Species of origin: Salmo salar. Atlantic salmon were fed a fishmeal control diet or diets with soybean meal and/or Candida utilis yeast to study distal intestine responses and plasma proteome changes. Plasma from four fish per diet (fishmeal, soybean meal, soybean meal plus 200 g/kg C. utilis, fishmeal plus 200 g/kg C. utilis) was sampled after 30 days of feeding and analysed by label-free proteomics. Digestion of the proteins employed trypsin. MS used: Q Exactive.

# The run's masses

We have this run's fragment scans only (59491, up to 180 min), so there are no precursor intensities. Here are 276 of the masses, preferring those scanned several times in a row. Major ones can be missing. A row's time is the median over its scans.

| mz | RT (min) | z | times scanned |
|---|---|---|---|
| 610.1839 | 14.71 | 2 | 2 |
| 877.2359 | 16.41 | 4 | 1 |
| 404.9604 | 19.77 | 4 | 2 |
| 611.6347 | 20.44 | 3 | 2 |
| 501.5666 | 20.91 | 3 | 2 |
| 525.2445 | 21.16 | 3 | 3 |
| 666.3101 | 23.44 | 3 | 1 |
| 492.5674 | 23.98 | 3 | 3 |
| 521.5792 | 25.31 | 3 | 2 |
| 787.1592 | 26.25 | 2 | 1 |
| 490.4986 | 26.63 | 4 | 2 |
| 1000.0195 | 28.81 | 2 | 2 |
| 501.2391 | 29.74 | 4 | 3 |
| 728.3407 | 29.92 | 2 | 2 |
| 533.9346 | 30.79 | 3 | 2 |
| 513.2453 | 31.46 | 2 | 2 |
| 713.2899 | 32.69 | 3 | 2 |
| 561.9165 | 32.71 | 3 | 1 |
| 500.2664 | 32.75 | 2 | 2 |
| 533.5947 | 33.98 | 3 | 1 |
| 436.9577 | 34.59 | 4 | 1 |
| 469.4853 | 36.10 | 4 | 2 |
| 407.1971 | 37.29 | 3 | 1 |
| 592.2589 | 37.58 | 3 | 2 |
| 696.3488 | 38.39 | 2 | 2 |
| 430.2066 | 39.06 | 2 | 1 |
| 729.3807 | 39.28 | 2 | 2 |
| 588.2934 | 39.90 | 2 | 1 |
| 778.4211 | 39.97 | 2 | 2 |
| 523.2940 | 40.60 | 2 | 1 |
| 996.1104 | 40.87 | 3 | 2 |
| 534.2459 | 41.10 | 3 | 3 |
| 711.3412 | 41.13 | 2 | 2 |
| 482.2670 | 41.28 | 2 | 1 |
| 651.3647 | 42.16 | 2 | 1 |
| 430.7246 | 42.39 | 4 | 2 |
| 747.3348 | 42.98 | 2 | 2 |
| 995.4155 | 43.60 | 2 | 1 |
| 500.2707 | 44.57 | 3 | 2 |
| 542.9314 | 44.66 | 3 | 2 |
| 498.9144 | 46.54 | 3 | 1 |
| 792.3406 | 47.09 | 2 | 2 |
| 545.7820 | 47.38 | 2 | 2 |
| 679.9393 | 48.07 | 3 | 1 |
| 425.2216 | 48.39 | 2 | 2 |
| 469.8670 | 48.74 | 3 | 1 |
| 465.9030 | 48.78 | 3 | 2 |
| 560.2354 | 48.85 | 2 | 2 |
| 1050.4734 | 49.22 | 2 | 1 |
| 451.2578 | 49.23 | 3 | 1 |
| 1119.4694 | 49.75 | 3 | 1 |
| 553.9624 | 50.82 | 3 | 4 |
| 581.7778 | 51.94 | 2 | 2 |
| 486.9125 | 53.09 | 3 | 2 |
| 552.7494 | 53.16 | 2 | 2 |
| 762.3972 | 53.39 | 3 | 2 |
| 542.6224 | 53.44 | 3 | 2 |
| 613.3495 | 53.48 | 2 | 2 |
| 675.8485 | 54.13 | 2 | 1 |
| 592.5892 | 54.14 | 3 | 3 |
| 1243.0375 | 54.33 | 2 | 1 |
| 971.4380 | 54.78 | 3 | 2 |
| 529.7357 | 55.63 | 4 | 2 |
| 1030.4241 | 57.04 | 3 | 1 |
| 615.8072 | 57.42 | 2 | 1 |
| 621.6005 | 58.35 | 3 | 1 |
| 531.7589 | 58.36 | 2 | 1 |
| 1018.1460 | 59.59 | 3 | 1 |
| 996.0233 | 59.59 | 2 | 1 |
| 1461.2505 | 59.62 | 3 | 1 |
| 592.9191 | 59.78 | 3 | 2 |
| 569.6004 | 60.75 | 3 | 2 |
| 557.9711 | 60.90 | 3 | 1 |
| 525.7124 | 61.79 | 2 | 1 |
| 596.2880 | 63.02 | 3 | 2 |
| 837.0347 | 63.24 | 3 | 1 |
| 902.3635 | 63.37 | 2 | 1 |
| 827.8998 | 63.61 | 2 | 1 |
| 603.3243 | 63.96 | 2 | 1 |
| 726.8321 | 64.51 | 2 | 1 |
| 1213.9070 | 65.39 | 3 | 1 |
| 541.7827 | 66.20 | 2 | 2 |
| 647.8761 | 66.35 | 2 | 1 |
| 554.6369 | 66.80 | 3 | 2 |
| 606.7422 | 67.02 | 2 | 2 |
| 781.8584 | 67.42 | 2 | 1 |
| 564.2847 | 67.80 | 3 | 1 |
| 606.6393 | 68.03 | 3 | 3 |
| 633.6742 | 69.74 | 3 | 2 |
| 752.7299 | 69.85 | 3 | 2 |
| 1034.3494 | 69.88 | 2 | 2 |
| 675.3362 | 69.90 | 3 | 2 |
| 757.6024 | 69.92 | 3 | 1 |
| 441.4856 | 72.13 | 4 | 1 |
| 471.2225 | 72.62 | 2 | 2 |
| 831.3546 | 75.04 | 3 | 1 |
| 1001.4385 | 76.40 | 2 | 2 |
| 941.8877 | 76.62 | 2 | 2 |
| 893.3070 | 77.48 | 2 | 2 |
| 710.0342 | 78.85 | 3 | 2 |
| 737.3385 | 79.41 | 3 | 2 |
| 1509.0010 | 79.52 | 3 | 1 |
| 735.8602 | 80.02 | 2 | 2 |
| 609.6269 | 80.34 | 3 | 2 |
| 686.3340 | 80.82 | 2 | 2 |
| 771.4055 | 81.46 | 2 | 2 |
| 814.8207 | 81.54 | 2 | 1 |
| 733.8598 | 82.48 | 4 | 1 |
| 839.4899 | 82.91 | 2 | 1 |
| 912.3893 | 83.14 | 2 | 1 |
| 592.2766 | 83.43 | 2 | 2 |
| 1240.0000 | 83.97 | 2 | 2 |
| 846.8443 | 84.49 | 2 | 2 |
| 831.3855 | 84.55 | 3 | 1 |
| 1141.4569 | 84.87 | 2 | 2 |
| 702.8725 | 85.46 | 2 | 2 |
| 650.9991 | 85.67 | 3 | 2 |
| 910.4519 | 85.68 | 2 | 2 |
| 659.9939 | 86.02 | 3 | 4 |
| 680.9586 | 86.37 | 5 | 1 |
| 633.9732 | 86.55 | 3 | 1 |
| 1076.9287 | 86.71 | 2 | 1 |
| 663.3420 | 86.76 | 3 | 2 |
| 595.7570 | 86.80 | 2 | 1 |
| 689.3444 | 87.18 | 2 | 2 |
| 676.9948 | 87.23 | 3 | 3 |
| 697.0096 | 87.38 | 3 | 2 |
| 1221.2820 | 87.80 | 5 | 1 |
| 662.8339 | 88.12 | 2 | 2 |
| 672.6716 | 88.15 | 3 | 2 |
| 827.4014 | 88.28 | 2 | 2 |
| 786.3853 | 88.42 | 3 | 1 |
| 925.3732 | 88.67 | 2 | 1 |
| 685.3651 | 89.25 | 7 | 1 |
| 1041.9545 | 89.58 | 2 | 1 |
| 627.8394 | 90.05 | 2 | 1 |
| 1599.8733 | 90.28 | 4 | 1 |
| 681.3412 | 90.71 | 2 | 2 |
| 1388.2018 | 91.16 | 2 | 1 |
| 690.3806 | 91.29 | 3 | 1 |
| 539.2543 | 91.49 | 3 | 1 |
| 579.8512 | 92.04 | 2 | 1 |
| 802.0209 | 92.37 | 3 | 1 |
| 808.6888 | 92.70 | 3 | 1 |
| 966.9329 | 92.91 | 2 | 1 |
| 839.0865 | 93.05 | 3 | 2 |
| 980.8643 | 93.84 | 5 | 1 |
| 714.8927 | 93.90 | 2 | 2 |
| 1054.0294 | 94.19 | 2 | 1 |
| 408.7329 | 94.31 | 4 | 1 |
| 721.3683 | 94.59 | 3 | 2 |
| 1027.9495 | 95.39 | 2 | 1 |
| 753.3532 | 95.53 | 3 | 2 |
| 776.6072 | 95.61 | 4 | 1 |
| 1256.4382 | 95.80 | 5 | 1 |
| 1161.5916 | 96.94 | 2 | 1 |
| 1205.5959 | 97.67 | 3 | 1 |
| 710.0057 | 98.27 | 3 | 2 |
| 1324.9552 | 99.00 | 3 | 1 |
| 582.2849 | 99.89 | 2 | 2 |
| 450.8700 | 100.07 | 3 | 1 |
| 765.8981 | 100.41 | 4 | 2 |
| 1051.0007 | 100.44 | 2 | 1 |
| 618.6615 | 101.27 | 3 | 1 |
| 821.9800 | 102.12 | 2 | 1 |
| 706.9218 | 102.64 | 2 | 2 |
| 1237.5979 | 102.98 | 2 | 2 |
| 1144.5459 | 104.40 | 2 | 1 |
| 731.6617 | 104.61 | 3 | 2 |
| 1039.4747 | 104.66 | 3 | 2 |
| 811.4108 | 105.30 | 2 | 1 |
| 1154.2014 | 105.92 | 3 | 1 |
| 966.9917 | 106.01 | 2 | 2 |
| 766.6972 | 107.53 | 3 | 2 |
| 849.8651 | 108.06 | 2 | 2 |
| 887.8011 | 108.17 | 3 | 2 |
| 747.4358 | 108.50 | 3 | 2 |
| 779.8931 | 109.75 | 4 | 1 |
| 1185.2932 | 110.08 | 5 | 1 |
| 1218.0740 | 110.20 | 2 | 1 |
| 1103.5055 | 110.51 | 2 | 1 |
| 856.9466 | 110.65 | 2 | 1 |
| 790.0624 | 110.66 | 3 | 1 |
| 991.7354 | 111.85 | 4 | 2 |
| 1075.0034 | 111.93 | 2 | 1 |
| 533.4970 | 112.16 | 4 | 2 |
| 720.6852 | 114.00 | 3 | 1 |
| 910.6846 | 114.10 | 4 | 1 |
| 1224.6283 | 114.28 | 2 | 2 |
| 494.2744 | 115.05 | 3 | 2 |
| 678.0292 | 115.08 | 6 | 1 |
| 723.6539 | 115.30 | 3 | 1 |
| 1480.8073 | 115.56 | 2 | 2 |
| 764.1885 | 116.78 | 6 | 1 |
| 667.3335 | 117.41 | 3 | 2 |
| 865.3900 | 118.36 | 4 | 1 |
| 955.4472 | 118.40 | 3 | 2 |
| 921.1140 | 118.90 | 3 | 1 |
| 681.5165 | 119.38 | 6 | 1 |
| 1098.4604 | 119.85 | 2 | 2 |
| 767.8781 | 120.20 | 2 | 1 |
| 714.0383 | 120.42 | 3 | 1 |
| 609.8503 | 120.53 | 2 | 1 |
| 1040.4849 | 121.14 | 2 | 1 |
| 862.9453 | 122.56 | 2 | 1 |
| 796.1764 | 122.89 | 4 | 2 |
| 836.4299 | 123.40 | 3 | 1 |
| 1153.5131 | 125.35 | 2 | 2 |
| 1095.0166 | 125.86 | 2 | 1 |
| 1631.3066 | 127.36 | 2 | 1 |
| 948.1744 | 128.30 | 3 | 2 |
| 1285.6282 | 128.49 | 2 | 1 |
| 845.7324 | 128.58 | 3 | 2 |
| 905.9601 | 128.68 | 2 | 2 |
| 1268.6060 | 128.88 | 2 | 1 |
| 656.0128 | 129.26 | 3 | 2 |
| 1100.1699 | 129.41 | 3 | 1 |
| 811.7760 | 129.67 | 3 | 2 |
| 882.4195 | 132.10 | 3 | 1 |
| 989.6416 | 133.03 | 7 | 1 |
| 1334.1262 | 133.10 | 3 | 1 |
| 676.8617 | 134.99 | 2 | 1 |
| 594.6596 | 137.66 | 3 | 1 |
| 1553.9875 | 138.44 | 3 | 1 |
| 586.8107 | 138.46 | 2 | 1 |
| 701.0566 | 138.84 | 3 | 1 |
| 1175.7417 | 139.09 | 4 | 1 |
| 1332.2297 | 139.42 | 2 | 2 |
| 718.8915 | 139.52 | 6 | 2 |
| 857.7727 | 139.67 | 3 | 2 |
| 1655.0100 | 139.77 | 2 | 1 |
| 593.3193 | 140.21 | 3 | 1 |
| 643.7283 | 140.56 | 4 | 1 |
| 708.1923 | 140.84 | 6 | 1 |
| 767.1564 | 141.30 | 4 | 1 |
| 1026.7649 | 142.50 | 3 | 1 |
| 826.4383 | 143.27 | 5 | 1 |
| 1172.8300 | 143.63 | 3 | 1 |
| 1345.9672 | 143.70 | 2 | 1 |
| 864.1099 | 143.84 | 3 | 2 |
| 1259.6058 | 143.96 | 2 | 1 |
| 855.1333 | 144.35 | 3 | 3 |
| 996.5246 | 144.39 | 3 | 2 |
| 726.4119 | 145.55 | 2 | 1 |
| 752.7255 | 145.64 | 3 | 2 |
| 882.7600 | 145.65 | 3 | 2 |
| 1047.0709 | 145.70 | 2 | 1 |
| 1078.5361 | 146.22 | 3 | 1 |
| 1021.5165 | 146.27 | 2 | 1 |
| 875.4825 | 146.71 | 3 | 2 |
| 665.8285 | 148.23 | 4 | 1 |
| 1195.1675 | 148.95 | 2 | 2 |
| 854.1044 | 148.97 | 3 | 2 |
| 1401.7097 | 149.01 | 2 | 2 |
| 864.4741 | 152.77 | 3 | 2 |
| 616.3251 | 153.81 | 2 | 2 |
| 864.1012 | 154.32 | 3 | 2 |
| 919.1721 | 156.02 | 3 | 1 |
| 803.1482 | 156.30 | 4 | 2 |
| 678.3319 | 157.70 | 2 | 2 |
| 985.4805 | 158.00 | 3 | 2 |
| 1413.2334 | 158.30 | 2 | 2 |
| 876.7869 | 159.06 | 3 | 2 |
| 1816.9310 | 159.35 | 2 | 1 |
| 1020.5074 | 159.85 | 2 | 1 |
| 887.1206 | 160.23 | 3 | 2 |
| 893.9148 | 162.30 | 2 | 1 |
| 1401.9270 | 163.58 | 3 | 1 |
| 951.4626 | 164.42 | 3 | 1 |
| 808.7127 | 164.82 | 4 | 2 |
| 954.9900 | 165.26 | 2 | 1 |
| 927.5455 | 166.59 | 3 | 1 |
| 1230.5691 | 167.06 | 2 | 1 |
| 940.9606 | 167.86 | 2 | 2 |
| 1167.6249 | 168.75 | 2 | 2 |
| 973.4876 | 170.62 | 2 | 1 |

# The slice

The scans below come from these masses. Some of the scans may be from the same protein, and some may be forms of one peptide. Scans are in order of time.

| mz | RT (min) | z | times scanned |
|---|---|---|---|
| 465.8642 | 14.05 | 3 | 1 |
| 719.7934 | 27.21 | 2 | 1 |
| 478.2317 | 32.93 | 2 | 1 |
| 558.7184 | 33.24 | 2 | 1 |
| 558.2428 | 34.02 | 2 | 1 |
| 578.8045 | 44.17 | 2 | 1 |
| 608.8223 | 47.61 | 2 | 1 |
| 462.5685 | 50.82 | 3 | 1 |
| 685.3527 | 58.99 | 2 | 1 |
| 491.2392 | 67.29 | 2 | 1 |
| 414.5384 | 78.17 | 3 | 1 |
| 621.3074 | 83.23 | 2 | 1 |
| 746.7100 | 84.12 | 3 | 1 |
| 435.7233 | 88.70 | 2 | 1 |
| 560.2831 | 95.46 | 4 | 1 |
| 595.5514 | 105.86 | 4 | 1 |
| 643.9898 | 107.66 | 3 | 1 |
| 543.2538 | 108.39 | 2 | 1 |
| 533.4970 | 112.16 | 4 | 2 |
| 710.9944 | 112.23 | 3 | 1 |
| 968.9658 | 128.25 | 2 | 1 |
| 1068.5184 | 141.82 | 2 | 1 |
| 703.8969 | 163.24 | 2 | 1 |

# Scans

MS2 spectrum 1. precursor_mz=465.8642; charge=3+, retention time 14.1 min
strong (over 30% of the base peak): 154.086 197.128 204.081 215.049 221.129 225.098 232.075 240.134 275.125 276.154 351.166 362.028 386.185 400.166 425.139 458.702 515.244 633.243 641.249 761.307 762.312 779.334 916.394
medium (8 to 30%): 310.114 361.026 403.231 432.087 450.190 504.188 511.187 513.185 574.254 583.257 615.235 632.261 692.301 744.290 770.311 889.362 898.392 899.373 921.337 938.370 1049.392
Proposed peptides: {"AC[Carbamidomethyl]TFHSC[Carbamidomethyl]QQKE": "near certain"}
What each peak is: 204.08 [a2] | 232.08 [b2] | 276.15 [y2] | 386.19 [int. TFH] | 450.19 [y7-NH3²⁺] | 458.70 [y7²⁺] | 504.19 [int. SC[Carbamidomethyl]QQ] | 513.19 [int. HSC[Carbamidomethyl]Q] | 515.24 [y4-NH3] | 692.30 [y5] | 762.31 [y6-NH3] | 779.33 [y6] | 899.37 [y7-NH3] | 916.39 [y7]

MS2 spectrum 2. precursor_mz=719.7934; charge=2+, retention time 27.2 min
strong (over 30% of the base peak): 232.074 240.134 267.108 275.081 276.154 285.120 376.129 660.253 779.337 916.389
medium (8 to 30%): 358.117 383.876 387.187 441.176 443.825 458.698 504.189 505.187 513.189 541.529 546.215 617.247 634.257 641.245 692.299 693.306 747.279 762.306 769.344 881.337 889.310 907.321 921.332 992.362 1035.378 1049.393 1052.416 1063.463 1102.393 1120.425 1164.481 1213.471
Against scan 1, the neutral mass is about 43.00 Da heavier. The peaks in common include scan 1's y2, y5, y6, y7 and y7²⁺. Shifted by that mass: scan 1's b2 to 275.08.
Proposed peptides: {"[Carbamyl]-AC[Carbamidomethyl]TFHSC[Carbamidomethyl]QQKE": "very likely"}
What each peak is: 275.08 [b2] | 276.15 [y2] | 358.12 [b3-H2O] | 376.13 [b3] | 387.19 [y3-NH3] | 458.70 [y7²⁺] | 504.19 [int. SC[Carbamidomethyl]QQ] | 505.19 [b4-H2O] | 513.19 [int. HSC[Carbamidomethyl]Q] | 546.22 [int. C[Carbamidomethyl]TFH] | 660.25 [b5] | 692.30 [y5] | 747.28 [b6] | 762.31 [y6-NH3] | 779.34 [y6] | 889.31 [b7-H2O] | 907.32 [b7] | 916.39 [y7] | 1035.38 [b8] | 1063.46 [y8]

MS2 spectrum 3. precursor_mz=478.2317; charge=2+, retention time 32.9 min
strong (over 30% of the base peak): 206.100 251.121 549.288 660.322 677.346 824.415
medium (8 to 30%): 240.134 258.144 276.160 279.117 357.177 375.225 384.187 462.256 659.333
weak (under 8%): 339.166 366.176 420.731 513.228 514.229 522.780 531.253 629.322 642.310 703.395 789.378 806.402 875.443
Proposed peptides: {"MFQSSVEK": "near certain"}
What each peak is: 251.12 [a2] | 258.14 [y2-H2O] | 279.12 [b2] | 375.23 [y3] | 462.26 [y4] | 549.29 [y5] | 659.33 [y6-H2O] | 660.32 [y6-NH3] | 677.35 [y6] | 806.40 [y7-H2O] | 824.42 [y7]

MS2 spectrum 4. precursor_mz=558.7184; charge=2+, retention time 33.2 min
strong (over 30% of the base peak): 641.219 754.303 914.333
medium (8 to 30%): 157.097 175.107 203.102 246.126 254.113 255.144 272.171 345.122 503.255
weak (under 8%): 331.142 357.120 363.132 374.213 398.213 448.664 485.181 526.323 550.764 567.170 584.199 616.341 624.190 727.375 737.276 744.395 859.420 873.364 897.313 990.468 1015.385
Proposed peptides: {"TTC[Carbamidomethyl]C[Carbamidomethyl]ASC[Carbamidomethyl]TR": "very likely"}
What each peak is: 175.11 [a2] | 203.10 [b2] | 345.12 [b3-H2O] | 363.13 [b3] | 448.66 [y7-H2O²⁺] | 737.28 [y6-NH3] | 754.30 [y6] | 897.31 [y7-NH3] | 914.33 [y7] | 1015.39 [y8]

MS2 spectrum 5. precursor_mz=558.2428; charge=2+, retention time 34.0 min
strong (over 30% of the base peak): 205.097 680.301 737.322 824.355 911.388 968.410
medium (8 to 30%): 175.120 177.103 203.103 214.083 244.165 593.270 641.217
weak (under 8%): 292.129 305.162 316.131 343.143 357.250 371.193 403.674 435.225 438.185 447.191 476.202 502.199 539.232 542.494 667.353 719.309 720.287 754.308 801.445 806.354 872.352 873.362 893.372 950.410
Proposed peptides: {"FGSSGSD[Dehydrated]SSFR": "likely", "FGSSGSDS[Dehydrated]SFR": "long shot", "FGSSGSDSS[Dehydrated]FR": "long shot"}
The peaks do not settle the modification site.
What each peak is, assuming the first: 175.12 [y1] | 177.10 [a2] | 205.10 [b2] | 292.13 [b3] | 305.16 [y2-NH3] | 403.67 [y8-H2O²⁺] | 447.19 [y9-H2O²⁺] | 593.27 [y5] | 680.30 [y6] | 719.31 [y7-H2O] | 737.32 [y7] | 824.36 [y8] | 893.37 [y9-H2O] | 911.39 [y9] | 968.41 [y10]

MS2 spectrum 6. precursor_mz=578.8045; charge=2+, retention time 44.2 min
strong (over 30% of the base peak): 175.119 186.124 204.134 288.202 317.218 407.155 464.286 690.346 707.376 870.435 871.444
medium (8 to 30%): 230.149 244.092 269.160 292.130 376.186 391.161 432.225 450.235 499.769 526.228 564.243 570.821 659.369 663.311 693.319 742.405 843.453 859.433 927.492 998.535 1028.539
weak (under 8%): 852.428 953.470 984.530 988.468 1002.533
Proposed peptides: {"GTKYQDFLGK": "near certain"}
What each peak is: 186.12 [y2-H2O] | 204.13 [y2] | 230.15 [int. TK] | 244.09 [int. QD] | 269.16 [b3-H2O] | 292.13 [int. YQ] | 317.22 [y3] | 376.19 [int. DFL] | 391.16 [int. QDF] | 407.16 [int. YQD] | 432.23 [b4-H2O] | 450.24 [b4] | 464.29 [y4] | 499.77 [y8²⁺] | 690.35 [y6-NH3] | 693.32 [b6] | 707.38 [y6] | 852.43 [y7-H2O] | 870.44 [y7] | 871.44 [y7+i] | 953.47 [b8] | 998.54 [y8]

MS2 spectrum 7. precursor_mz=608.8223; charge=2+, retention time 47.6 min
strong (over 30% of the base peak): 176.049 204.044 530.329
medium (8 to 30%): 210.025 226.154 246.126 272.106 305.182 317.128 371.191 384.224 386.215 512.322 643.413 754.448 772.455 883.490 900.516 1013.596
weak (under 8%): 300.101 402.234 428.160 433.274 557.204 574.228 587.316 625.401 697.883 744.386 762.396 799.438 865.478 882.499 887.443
Proposed peptides: {"[Carbamyl]-C[Carbamidomethyl]LQEIPKGTK": "very likely"}
What each peak is: 176.05 [a1] | 204.04 [b1] | 226.15 [int. PK] | 305.18 [y3] | 317.13 [b2] | 371.19 [int. LQE] | 384.22 [int. PKGT] | 428.16 [b3-NH3] | 433.27 [y4] | 512.32 [y5-H2O] | 530.33 [y5] | 557.20 [b4-NH3] | 574.23 [b4] | 625.40 [y6-H2O] | 643.41 [y6] | 754.45 [y7-H2O] | 772.46 [y7] | 882.50 [y8-H2O] | 883.49 [y8-NH3] | 900.52 [y8] | 1013.60 [y9]

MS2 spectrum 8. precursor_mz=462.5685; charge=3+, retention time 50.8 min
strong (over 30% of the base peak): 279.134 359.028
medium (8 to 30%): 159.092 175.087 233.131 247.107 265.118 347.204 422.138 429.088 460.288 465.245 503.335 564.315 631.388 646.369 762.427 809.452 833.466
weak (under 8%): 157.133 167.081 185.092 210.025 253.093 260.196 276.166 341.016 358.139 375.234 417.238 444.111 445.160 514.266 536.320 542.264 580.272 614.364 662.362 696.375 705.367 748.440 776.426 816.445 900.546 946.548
Proposed peptides: {"EYM[Oxidation]IAMQSLRK": "near certain"}
What each peak is: 265.12 [a2] | 417.24 [y7²⁺] | 422.14 [b3-H2O] | 503.34 [y4] | 614.36 [y5-NH3] | 631.39 [y5] | 762.43 [y6] | 816.45 [y7-NH3] | 833.47 [y7] | 946.55 [y8]

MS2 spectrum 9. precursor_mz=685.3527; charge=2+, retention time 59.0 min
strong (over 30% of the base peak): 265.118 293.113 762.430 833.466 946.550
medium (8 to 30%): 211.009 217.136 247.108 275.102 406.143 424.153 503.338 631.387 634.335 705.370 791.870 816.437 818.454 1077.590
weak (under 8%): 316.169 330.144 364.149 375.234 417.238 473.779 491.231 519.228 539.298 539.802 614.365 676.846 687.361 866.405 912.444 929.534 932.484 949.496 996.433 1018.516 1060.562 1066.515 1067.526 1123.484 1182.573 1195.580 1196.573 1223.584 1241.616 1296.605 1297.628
Relative to scan 8, this peptide measures about 15.99 Da lighter. The peaks in common include scan 8's y5, y6, y7, y7²⁺ and y8.
Proposed peptides: {"EYMIAMQSLRK": "near certain"}
What each peak is: 265.12 [a2] | 275.10 [b2-H2O] | 293.11 [b2] | 316.17 [int. MIA] | 406.14 [b3-H2O] | 417.24 [y7²⁺] | 424.15 [b3] | 473.78 [y8²⁺] | 519.23 [b4-H2O] | 539.30 [y9²⁺] | 614.37 [y5-NH3] | 631.39 [y5] | 762.43 [y6] | 816.44 [y7-NH3] | 833.47 [y7] | 946.55 [y8] | 1060.56 [y9-NH3] | 1077.59 [y9] | 1223.58 [b10]

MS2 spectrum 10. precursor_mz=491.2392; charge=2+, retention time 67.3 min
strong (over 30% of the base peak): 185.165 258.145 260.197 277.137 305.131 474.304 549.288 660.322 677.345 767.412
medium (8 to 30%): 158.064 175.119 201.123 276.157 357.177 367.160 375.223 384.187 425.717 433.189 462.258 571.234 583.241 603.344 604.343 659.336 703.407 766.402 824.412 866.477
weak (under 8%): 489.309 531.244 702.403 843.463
Compared with scan 3, this peptide measures about 26.01 Da heavier. Recurring here: scan 3's y3, y4, y5, y6 and y7. Moved by the same mass: that scan's b2 to 305.13.
Proposed peptides: {"[Delta:H(2)C(2)]-MFQSSVEK": "very likely"}
What each peak is: 158.06 [b1] | 258.15 [y2-H2O] | 276.16 [y2] | 277.14 [a2] | 305.13 [b2] | 375.22 [y3] | 433.19 [b3] | 462.26 [y4] | 549.29 [y5] | 659.34 [y6-H2O] | 660.32 [y6-NH3] | 677.35 [y6] | 824.41 [y7]

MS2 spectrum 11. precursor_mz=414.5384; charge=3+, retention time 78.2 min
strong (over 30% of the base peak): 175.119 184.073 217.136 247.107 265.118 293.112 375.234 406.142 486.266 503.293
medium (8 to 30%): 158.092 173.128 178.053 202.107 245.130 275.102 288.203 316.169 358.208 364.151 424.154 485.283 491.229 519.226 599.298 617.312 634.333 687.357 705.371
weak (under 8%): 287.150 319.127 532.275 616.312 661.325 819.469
Relative to scan 9, the neutral mass is about 128.10 Da lighter. The peaks in common include that scan's b2 and b3. Shifted by that mass: scan 9's y5 to 503.29 (y4 here), y6 to 634.33 (y5 here), y7 to 705.37 (y6 here).
Proposed peptides: {"EYMIAMQSLR": "near certain"}
What each peak is: 158.09 [y1-NH3] | 175.12 [y1] | 217.14 [int. MI-CO] | 245.13 [int. MI] | 265.12 [a2] | 275.10 [b2-H2O] | 288.20 [y2] | 293.11 [b2] | 316.17 [int. MIA] | 358.21 [y3-NH3] | 375.23 [y3] | 406.14 [b3-H2O] | 424.15 [b3] | 485.28 [y4-H2O] | 486.27 [y4-NH3] | 503.29 [y4] | 519.23 [b4-H2O] | 617.31 [y5-NH3] | 634.33 [y5] | 687.36 [y6-H2O] | 705.37 [y6]

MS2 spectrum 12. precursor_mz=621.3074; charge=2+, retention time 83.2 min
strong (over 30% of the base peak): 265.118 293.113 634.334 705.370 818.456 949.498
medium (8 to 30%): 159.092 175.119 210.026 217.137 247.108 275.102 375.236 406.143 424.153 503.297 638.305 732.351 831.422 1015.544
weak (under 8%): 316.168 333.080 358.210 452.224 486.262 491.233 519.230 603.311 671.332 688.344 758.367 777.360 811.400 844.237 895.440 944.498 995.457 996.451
The same neutral mass as scan 11, in a different charge state, but 5 min later. The peaks in common include that scan's b2, b3, y1, y3, y4, y5 and y6.
Proposed peptides: {"EYMIAMQSLR": "near certain"}
What each peak is: 175.12 [y1] | 265.12 [a2] | 275.10 [b2-H2O] | 293.11 [b2] | 316.17 [int. MIA] | 358.21 [y3-NH3] | 375.24 [y3] | 406.14 [b3-H2O] | 424.15 [b3] | 503.30 [y4] | 519.23 [b4-H2O] | 634.33 [y5] | 688.34 [y6-NH3] | 705.37 [y6] | 818.46 [y7] | 949.50 [y8]

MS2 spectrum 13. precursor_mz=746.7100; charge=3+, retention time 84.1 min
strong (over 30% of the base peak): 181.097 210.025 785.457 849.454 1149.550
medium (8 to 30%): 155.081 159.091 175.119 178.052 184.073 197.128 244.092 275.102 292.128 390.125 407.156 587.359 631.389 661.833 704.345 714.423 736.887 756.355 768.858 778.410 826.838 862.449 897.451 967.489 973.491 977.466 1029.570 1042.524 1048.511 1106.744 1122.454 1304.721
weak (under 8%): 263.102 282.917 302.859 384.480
Proposed peptides: {"YQDFLGKEYMIAM[Oxidation]QSLRK with an M+1 precursor": "very likely"}
What each peak is: 275.10 [b2-NH3] | 292.13 [b2] | 390.13 [b3-NH3] | 407.16 [b3] | 631.39 [y5] | 714.42 [y6-CH4SO] | 778.41 [y6] | 785.46 [y7-CH4SO] | 849.45 [y7] | 973.49 [y16²⁺]

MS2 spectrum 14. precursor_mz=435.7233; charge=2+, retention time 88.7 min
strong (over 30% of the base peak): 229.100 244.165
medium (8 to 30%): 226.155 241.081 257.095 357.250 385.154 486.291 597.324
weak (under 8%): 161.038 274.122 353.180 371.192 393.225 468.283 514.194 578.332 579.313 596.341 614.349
Proposed peptides: {"C[Carbamidomethyl]LQ[Ammonia-loss]EIPK": "likely"}
What each peak is: 226.16 [y2-H2O] | 241.08 [int. Q[Ammonia-loss]E] | 244.17 [y2] | 274.12 [b2] | 357.25 [y3] | 385.15 [b3] | 468.28 [y4-H2O] | 486.29 [y4] | 514.19 [b4] | 579.31 [y5-H2O] | 597.32 [y5]

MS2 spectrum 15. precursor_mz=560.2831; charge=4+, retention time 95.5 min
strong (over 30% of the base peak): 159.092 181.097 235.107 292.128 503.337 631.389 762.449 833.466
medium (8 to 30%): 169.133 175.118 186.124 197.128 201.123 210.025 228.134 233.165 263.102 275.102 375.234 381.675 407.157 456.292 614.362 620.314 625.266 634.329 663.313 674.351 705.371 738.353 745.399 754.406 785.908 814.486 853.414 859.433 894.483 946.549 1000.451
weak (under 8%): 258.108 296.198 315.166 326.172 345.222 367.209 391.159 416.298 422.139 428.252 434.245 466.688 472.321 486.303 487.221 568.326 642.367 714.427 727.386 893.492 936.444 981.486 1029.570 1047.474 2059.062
Proposed peptides: {"YQDFLGKEYM[Oxidation]IAMQSLRK with an M+1 precursor": "near certain"}
What each peak is: 275.10 [b2-NH3] | 292.13 [b2] | 315.17 [int. GKE] | 391.16 [int. QDF] | 407.16 [b3] | 416.30 [y3] | 428.25 [int. LGKE] | 486.30 [y4-NH3] | 614.36 [y5-NH3] | 620.31 [y10-NH3²⁺] | 631.39 [y5] | 738.35 [b12²⁺] | 745.40 [y6-NH3] | 785.91 [y13²⁺] | 833.47 [y7] | 946.55 [y8]

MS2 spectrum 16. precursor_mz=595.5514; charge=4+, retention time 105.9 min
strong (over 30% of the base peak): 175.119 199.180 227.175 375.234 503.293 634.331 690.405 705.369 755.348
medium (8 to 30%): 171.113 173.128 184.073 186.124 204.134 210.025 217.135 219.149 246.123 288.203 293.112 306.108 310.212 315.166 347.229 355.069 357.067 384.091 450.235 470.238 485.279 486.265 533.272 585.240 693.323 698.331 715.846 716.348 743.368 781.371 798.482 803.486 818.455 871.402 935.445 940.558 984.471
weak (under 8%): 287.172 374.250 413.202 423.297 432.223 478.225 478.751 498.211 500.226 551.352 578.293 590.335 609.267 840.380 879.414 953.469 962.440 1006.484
Compared with scan 12, the neutral mass is about 1137.58 Da heavier. The peaks in common include scan 12's y1, y3, y4, y5, y6 and y7.
Proposed peptides: {"GTKYQDFLGKEYMIAMQSLR": "near certain"}
What each peak is: 171.11 [int. LG] | 175.12 [y1] | 186.12 [int. GK] | 287.17 [b3] | 288.20 [y2] | 293.11 [int. EY] | 315.17 [int. GKE] | 375.23 [y3] | 432.22 [b4-H2O] | 450.24 [b4] | 478.23 [int. GKEY] | 485.28 [y4-H2O] | 486.27 [y4-NH3] | 503.29 [y4] | 578.29 [b5] | 634.33 [y5] | 693.32 [b6] | 705.37 [y6] | 715.85 [b12²⁺] | 716.35 [b12²⁺+i] | 781.37 [b13²⁺] | 818.46 [y7] | 840.38 [b7] | 953.47 [b8]

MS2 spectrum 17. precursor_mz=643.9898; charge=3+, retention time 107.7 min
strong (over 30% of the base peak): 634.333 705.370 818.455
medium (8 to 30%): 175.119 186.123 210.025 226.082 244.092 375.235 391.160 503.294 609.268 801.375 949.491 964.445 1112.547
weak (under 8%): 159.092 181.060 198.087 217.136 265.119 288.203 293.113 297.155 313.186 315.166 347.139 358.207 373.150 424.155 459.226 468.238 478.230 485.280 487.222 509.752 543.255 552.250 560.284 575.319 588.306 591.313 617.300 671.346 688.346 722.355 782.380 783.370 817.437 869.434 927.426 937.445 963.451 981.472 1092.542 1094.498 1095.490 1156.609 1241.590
Against scan 16, the neutral mass is about 449.23 Da lighter. The peaks in common include that scan's y1, y2, y3, y4, y5, y6 and y7. Shifted by that mass: scan 16's b6 to 244.09 (b2 here), b7 to 391.16 (b3 here).
Proposed peptides: {"QDFLGKEYMIAMQSLR": "near certain"}
What each peak is: 175.12 [y1] | 186.12 [int. GK] | 226.08 [b2-H2O] | 244.09 [b2] | 265.12 [int. EY-CO] | 288.20 [y2] | 293.11 [int. EY] | 297.16 [int. GKE-H2O] | 315.17 [int. GKE] | 347.14 [int. MQS] | 358.21 [y3-NH3] | 373.15 [b3-H2O] | 375.24 [y3] | 391.16 [b3] | 424.16 [int. EYM] | 478.23 [int. GKEY] | 485.28 [y4-H2O] | 487.22 [b4-NH3] | 503.29 [y4] | 543.26 [b5-H2O] | 552.25 [int. KEYM] | 634.33 [y5] | 671.35 [b6-H2O] | 688.35 [y6-NH3] | 705.37 [y6] | 801.38 [b7-NH3] | 818.46 [y7] | 949.49 [y8] | 963.45 [b8-H2O] | 964.45 [b8-NH3] | 981.47 [b8] | 1094.50 [b9-H2O] | 1095.49 [b9-NH3] | 1241.59 [y10]

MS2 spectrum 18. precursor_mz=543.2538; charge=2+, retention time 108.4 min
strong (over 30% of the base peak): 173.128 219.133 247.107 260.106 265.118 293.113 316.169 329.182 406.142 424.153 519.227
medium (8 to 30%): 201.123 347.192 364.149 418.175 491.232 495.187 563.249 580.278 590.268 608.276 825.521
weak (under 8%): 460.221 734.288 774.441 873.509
Against scan 11, the neutral mass is about 156.10 Da lighter. Shared peaks include that scan's b2 and b3. Moved by the same mass: scan 11's y3 to 219.13 (y2 here), y4 to 347.19 (y3 here).
Proposed peptides: {"EYMIAMQSL": "near certain"}
What each peak is: 201.12 [y2-H2O] | 219.13 [y2] | 260.11 [int. MQ] | 265.12 [a2] | 293.11 [b2] | 316.17 [int. MIA] | 329.18 [y3-H2O] | 347.19 [y3] | 406.14 [b3-H2O] | 418.18 [int. AMQS] | 424.15 [b3] | 460.22 [y4-H2O] | 519.23 [b4-H2O] | 580.28 [a5] | 590.27 [b5-H2O] | 608.28 [b5]

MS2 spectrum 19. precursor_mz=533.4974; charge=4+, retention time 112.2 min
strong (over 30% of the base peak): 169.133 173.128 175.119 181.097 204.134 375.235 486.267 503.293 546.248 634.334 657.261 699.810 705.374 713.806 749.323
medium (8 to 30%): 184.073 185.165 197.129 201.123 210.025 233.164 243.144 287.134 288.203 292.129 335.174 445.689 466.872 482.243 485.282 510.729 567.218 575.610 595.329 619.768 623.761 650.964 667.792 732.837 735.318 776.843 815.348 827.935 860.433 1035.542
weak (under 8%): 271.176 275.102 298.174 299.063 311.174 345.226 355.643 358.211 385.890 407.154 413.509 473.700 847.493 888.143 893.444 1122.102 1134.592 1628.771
Against scan 17, this peptide measures about 201.01 Da heavier. The peaks in common include that scan's y1, y2, y3, y4, y5 and y6.
Proposed peptides: {"YQDFLGKEYMIAMQSLR with a calcium ion in place of two protons (+37.947 Da); the site is not settled": "very likely"}
What each peak is: 173.13 [int. SL-CO] | 175.12 [y1] | 201.12 [int. SL] | 243.14 [y4-H2O²⁺] | 271.18 [y2-NH3] | 275.10 [b2-NH3] | 288.20 [y2] | 292.13 [b2] | 358.21 [y3-NH3] | 375.24 [y3] | 407.15 [b3] | 485.28 [y4-H2O] | 486.27 [y4-NH3] | 503.29 [y4] | 575.61 [y14³⁺] | 634.33 [y5] | 657.26 [b10²⁺] | 705.37 [y6] | 713.81 [b11²⁺] | 732.84 [y12²⁺] | 749.32 [b12²⁺]

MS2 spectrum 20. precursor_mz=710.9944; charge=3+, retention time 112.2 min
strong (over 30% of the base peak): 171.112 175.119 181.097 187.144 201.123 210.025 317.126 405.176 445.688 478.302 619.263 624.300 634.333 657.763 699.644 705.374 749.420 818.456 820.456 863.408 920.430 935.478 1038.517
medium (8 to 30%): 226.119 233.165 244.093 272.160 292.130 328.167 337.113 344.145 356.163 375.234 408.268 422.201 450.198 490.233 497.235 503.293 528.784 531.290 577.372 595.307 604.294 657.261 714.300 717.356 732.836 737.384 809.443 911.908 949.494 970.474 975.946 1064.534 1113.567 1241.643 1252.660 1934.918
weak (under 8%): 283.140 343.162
The same neutral mass as scan 19, in a different charge state and at about the same time. Recurring here: that scan's b2, b10²⁺, y1, y3, y4, y5, y6 and y12²⁺.
Proposed peptides: {"YQDFLGKEYMIAMQSLR plus a calcium ion in place of two protons (+37.947 Da), site not determined": "very likely"}
What each peak is: 175.12 [y1] | 292.13 [b2] | 375.23 [y3] | 503.29 [y4] | 634.33 [y5] | 657.26 [b10²⁺] | 705.37 [y6] | 732.84 [y12²⁺] | 818.46 [y7] | 911.91 [y15-NH3²⁺] | 920.43 [y15²⁺] | 949.49 [y8] | 975.95 [y16-NH3²⁺]

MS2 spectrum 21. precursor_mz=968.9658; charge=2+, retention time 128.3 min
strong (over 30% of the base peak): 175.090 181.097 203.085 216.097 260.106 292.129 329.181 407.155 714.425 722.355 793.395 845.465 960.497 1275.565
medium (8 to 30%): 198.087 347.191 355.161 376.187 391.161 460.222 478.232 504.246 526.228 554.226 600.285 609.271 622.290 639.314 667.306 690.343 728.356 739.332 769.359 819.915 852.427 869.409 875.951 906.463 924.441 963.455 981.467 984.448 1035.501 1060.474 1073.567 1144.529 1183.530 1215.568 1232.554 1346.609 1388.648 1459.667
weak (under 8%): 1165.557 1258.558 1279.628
Against scan 18, this peptide measures about 851.42 Da heavier. Shared peaks include scan 18's y3. Moved by the same mass: scan 18's b2 to 1144.53 (b9 here), b3 to 1275.57 (b10 here).
Proposed peptides: {"YQDFLGKEYMIAMQSL": "near certain"}
What each peak is: 175.09 [int. AM-CO] | 198.09 [int. QS-H2O] | 203.09 [int. AM] | 216.10 [int. QS] | 260.11 [int. MQ] | 292.13 [b2] | 329.18 [y3-H2O] | 347.19 [y3] | 376.19 [int. DFL] | 391.16 [int. QDF] | 407.16 [b3] | 460.22 [y4-H2O] | 478.23 [y4] | 504.25 [int. QDFL] | 526.23 [a4] | 554.23 [b4] | 639.31 [a5] | 667.31 [b5] | 793.40 [y7] | 852.43 [b7] | 963.46 [b8-H2O] | 981.47 [b8] | 1144.53 [b9] | 1258.56 [b10-NH3] | 1275.57 [b10] | 1388.65 [b11]

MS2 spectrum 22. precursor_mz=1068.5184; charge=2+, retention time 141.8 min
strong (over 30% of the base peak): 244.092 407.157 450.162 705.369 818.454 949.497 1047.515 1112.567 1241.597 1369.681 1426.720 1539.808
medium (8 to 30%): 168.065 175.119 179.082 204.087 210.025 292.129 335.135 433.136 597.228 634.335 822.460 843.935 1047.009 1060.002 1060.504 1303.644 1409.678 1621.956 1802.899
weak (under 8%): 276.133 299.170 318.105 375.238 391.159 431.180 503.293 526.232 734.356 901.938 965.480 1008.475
Compared with scan 20, this peptide measures about 5.06 Da heavier. Recurring here: scan 20's y1, y3, y4, y5, y6, y7 and y8.
Proposed peptides: {"[Carbamyl]-YQDFLGKEYMIAMQSLR": "very likely"}
What each peak is: 175.12 [y1] | 179.08 [a1] | 244.09 [int. QD] | 318.11 [b2-NH3] | 335.14 [b2] | 375.24 [y3] | 391.16 [int. QDF] | 433.14 [b3-NH3] | 450.16 [b3] | 503.29 [y4] | 597.23 [b4] | 634.34 [y5] | 705.37 [y6] | 818.45 [y7] | 843.94 [y14²⁺] | 949.50 [y8] | 965.48 [y16²⁺] | 1060.00 [precursor-NH3²⁺] | 1060.50 [precursor-NH3²⁺+i] | 1112.57 [y9] | 1241.60 [y10] | 1369.68 [y11] | 1409.68 [y12-NH3] | 1426.72 [y12] | 1539.81 [y13]

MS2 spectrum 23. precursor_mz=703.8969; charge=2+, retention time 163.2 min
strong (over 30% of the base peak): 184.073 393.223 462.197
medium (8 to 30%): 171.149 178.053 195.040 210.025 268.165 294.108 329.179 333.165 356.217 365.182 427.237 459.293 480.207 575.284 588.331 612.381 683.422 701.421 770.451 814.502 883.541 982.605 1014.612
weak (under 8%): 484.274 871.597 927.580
Proposed peptides: {"GDVVSILLELQAK and a sodium ion in place of a proton (+21.982 Da), position not fixed by the fragments": "very likely"}
What each peak is: 195.04 [b2] | 294.11 [b3] | 329.18 [y3-NH3] | 356.22 [int. LLE] | 459.29 [y4] | 462.20 [b5-H2O] | 480.21 [b5] | 484.27 [int. LELQ] | 575.28 [b6-H2O] | 588.33 [y5] | 683.42 [y6-H2O] | 701.42 [y6] | 814.50 [y7] | 927.58 [y8] | 1014.61 [y9]

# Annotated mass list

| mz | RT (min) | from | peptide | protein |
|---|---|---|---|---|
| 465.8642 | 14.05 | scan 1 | AC[Carbamidomethyl]TFHSC[Carbamidomethyl]QQKE | tf1 (or a close relative) |
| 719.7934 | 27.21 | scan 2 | [Carbamyl]-AC[Carbamidomethyl]TFHSC[Carbamidomethyl]QQKE | tf1 (or a close relative) |
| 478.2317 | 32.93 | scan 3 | MFQSSVEK | tf1 (or a close relative) |
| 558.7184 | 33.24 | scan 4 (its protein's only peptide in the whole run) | TTC[Carbamidomethyl]C[Carbamidomethyl]ASC[Carbamidomethyl]TR | Thrombospondin type-1 domain-containing protein 4 isoform X1 (A0A1S3PV20) (rests on one peptide) |
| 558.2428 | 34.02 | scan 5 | FGSSGSD[Dehydrated]SSFR (site uncertain) | tf1 (or a close relative) |
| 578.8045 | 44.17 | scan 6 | GTKYQDFLGK | tf1 (or a close relative) |
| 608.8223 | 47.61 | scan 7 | [Carbamyl]-C[Carbamidomethyl]LQEIPKGTK | tf1 (or a close relative) |
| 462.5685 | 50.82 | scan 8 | EYM[Oxidation]IAMQSLRK | tf1 (or a close relative) |
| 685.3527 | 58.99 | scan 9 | EYMIAMQSLRK | tf1 (or a close relative) |
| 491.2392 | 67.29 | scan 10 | [Delta:H(2)C(2)]-MFQSSVEK | tf1 (or a close relative) |
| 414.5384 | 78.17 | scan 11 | EYMIAMQSLR | tf1 (or a close relative) |
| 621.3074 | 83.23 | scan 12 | EYMIAMQSLR | tf1 (or a close relative) |
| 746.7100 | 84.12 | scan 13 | YQDFLGKEYMIAM[Oxidation]QSLRK with an M+1 precursor | tf1 (or a close relative) |
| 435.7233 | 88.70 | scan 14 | C[Carbamidomethyl]LQ[Ammonia-loss]EIPK (uncertain) | tf1 (or a close relative), if the peptide is right |
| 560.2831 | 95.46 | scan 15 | YQDFLGKEYM[Oxidation]IAMQSLRK with an M+1 precursor | tf1 (or a close relative) |
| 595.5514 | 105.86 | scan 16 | GTKYQDFLGKEYMIAMQSLR | tf1 (or a close relative) |
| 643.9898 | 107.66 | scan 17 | QDFLGKEYMIAMQSLR | tf1 (or a close relative) |
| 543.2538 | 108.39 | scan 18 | EYMIAMQSL | tf1 (or a close relative) |
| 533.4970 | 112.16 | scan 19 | YQDFLGKEYMIAMQSLR plus a calcium ion in place of two protons (+37.947 Da), site not determined | tf1 (or a close relative) |
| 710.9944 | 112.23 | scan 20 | YQDFLGKEYMIAMQSLR, carrying a calcium ion in place of two protons (+37.947 Da) at an undetermined site | tf1 (or a close relative) |
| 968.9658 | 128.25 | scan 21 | YQDFLGKEYMIAMQSL | tf1 (or a close relative) |
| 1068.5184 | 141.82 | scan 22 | [Carbamyl]-YQDFLGKEYMIAMQSLR | tf1 (or a close relative) |
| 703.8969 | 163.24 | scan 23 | GDVVSILLELQAK + a sodium ion in place of a proton (+21.982 Da) (site open) | tf1 (or a close relative) |

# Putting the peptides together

- Scans 1, 2, 3, 5, 6, 7, 8, 9, 10, 11, 12, 13, 15, 16, 17, 18, 19, 20, 21, 22 and 23: 14 peptides of Serotransferrin-1 (tf1, P80426). These scans cover residues 601-632, 642-669 and 680-690 of its 690 residues. Each could also come from a close relative. Scan 14 may belong here too.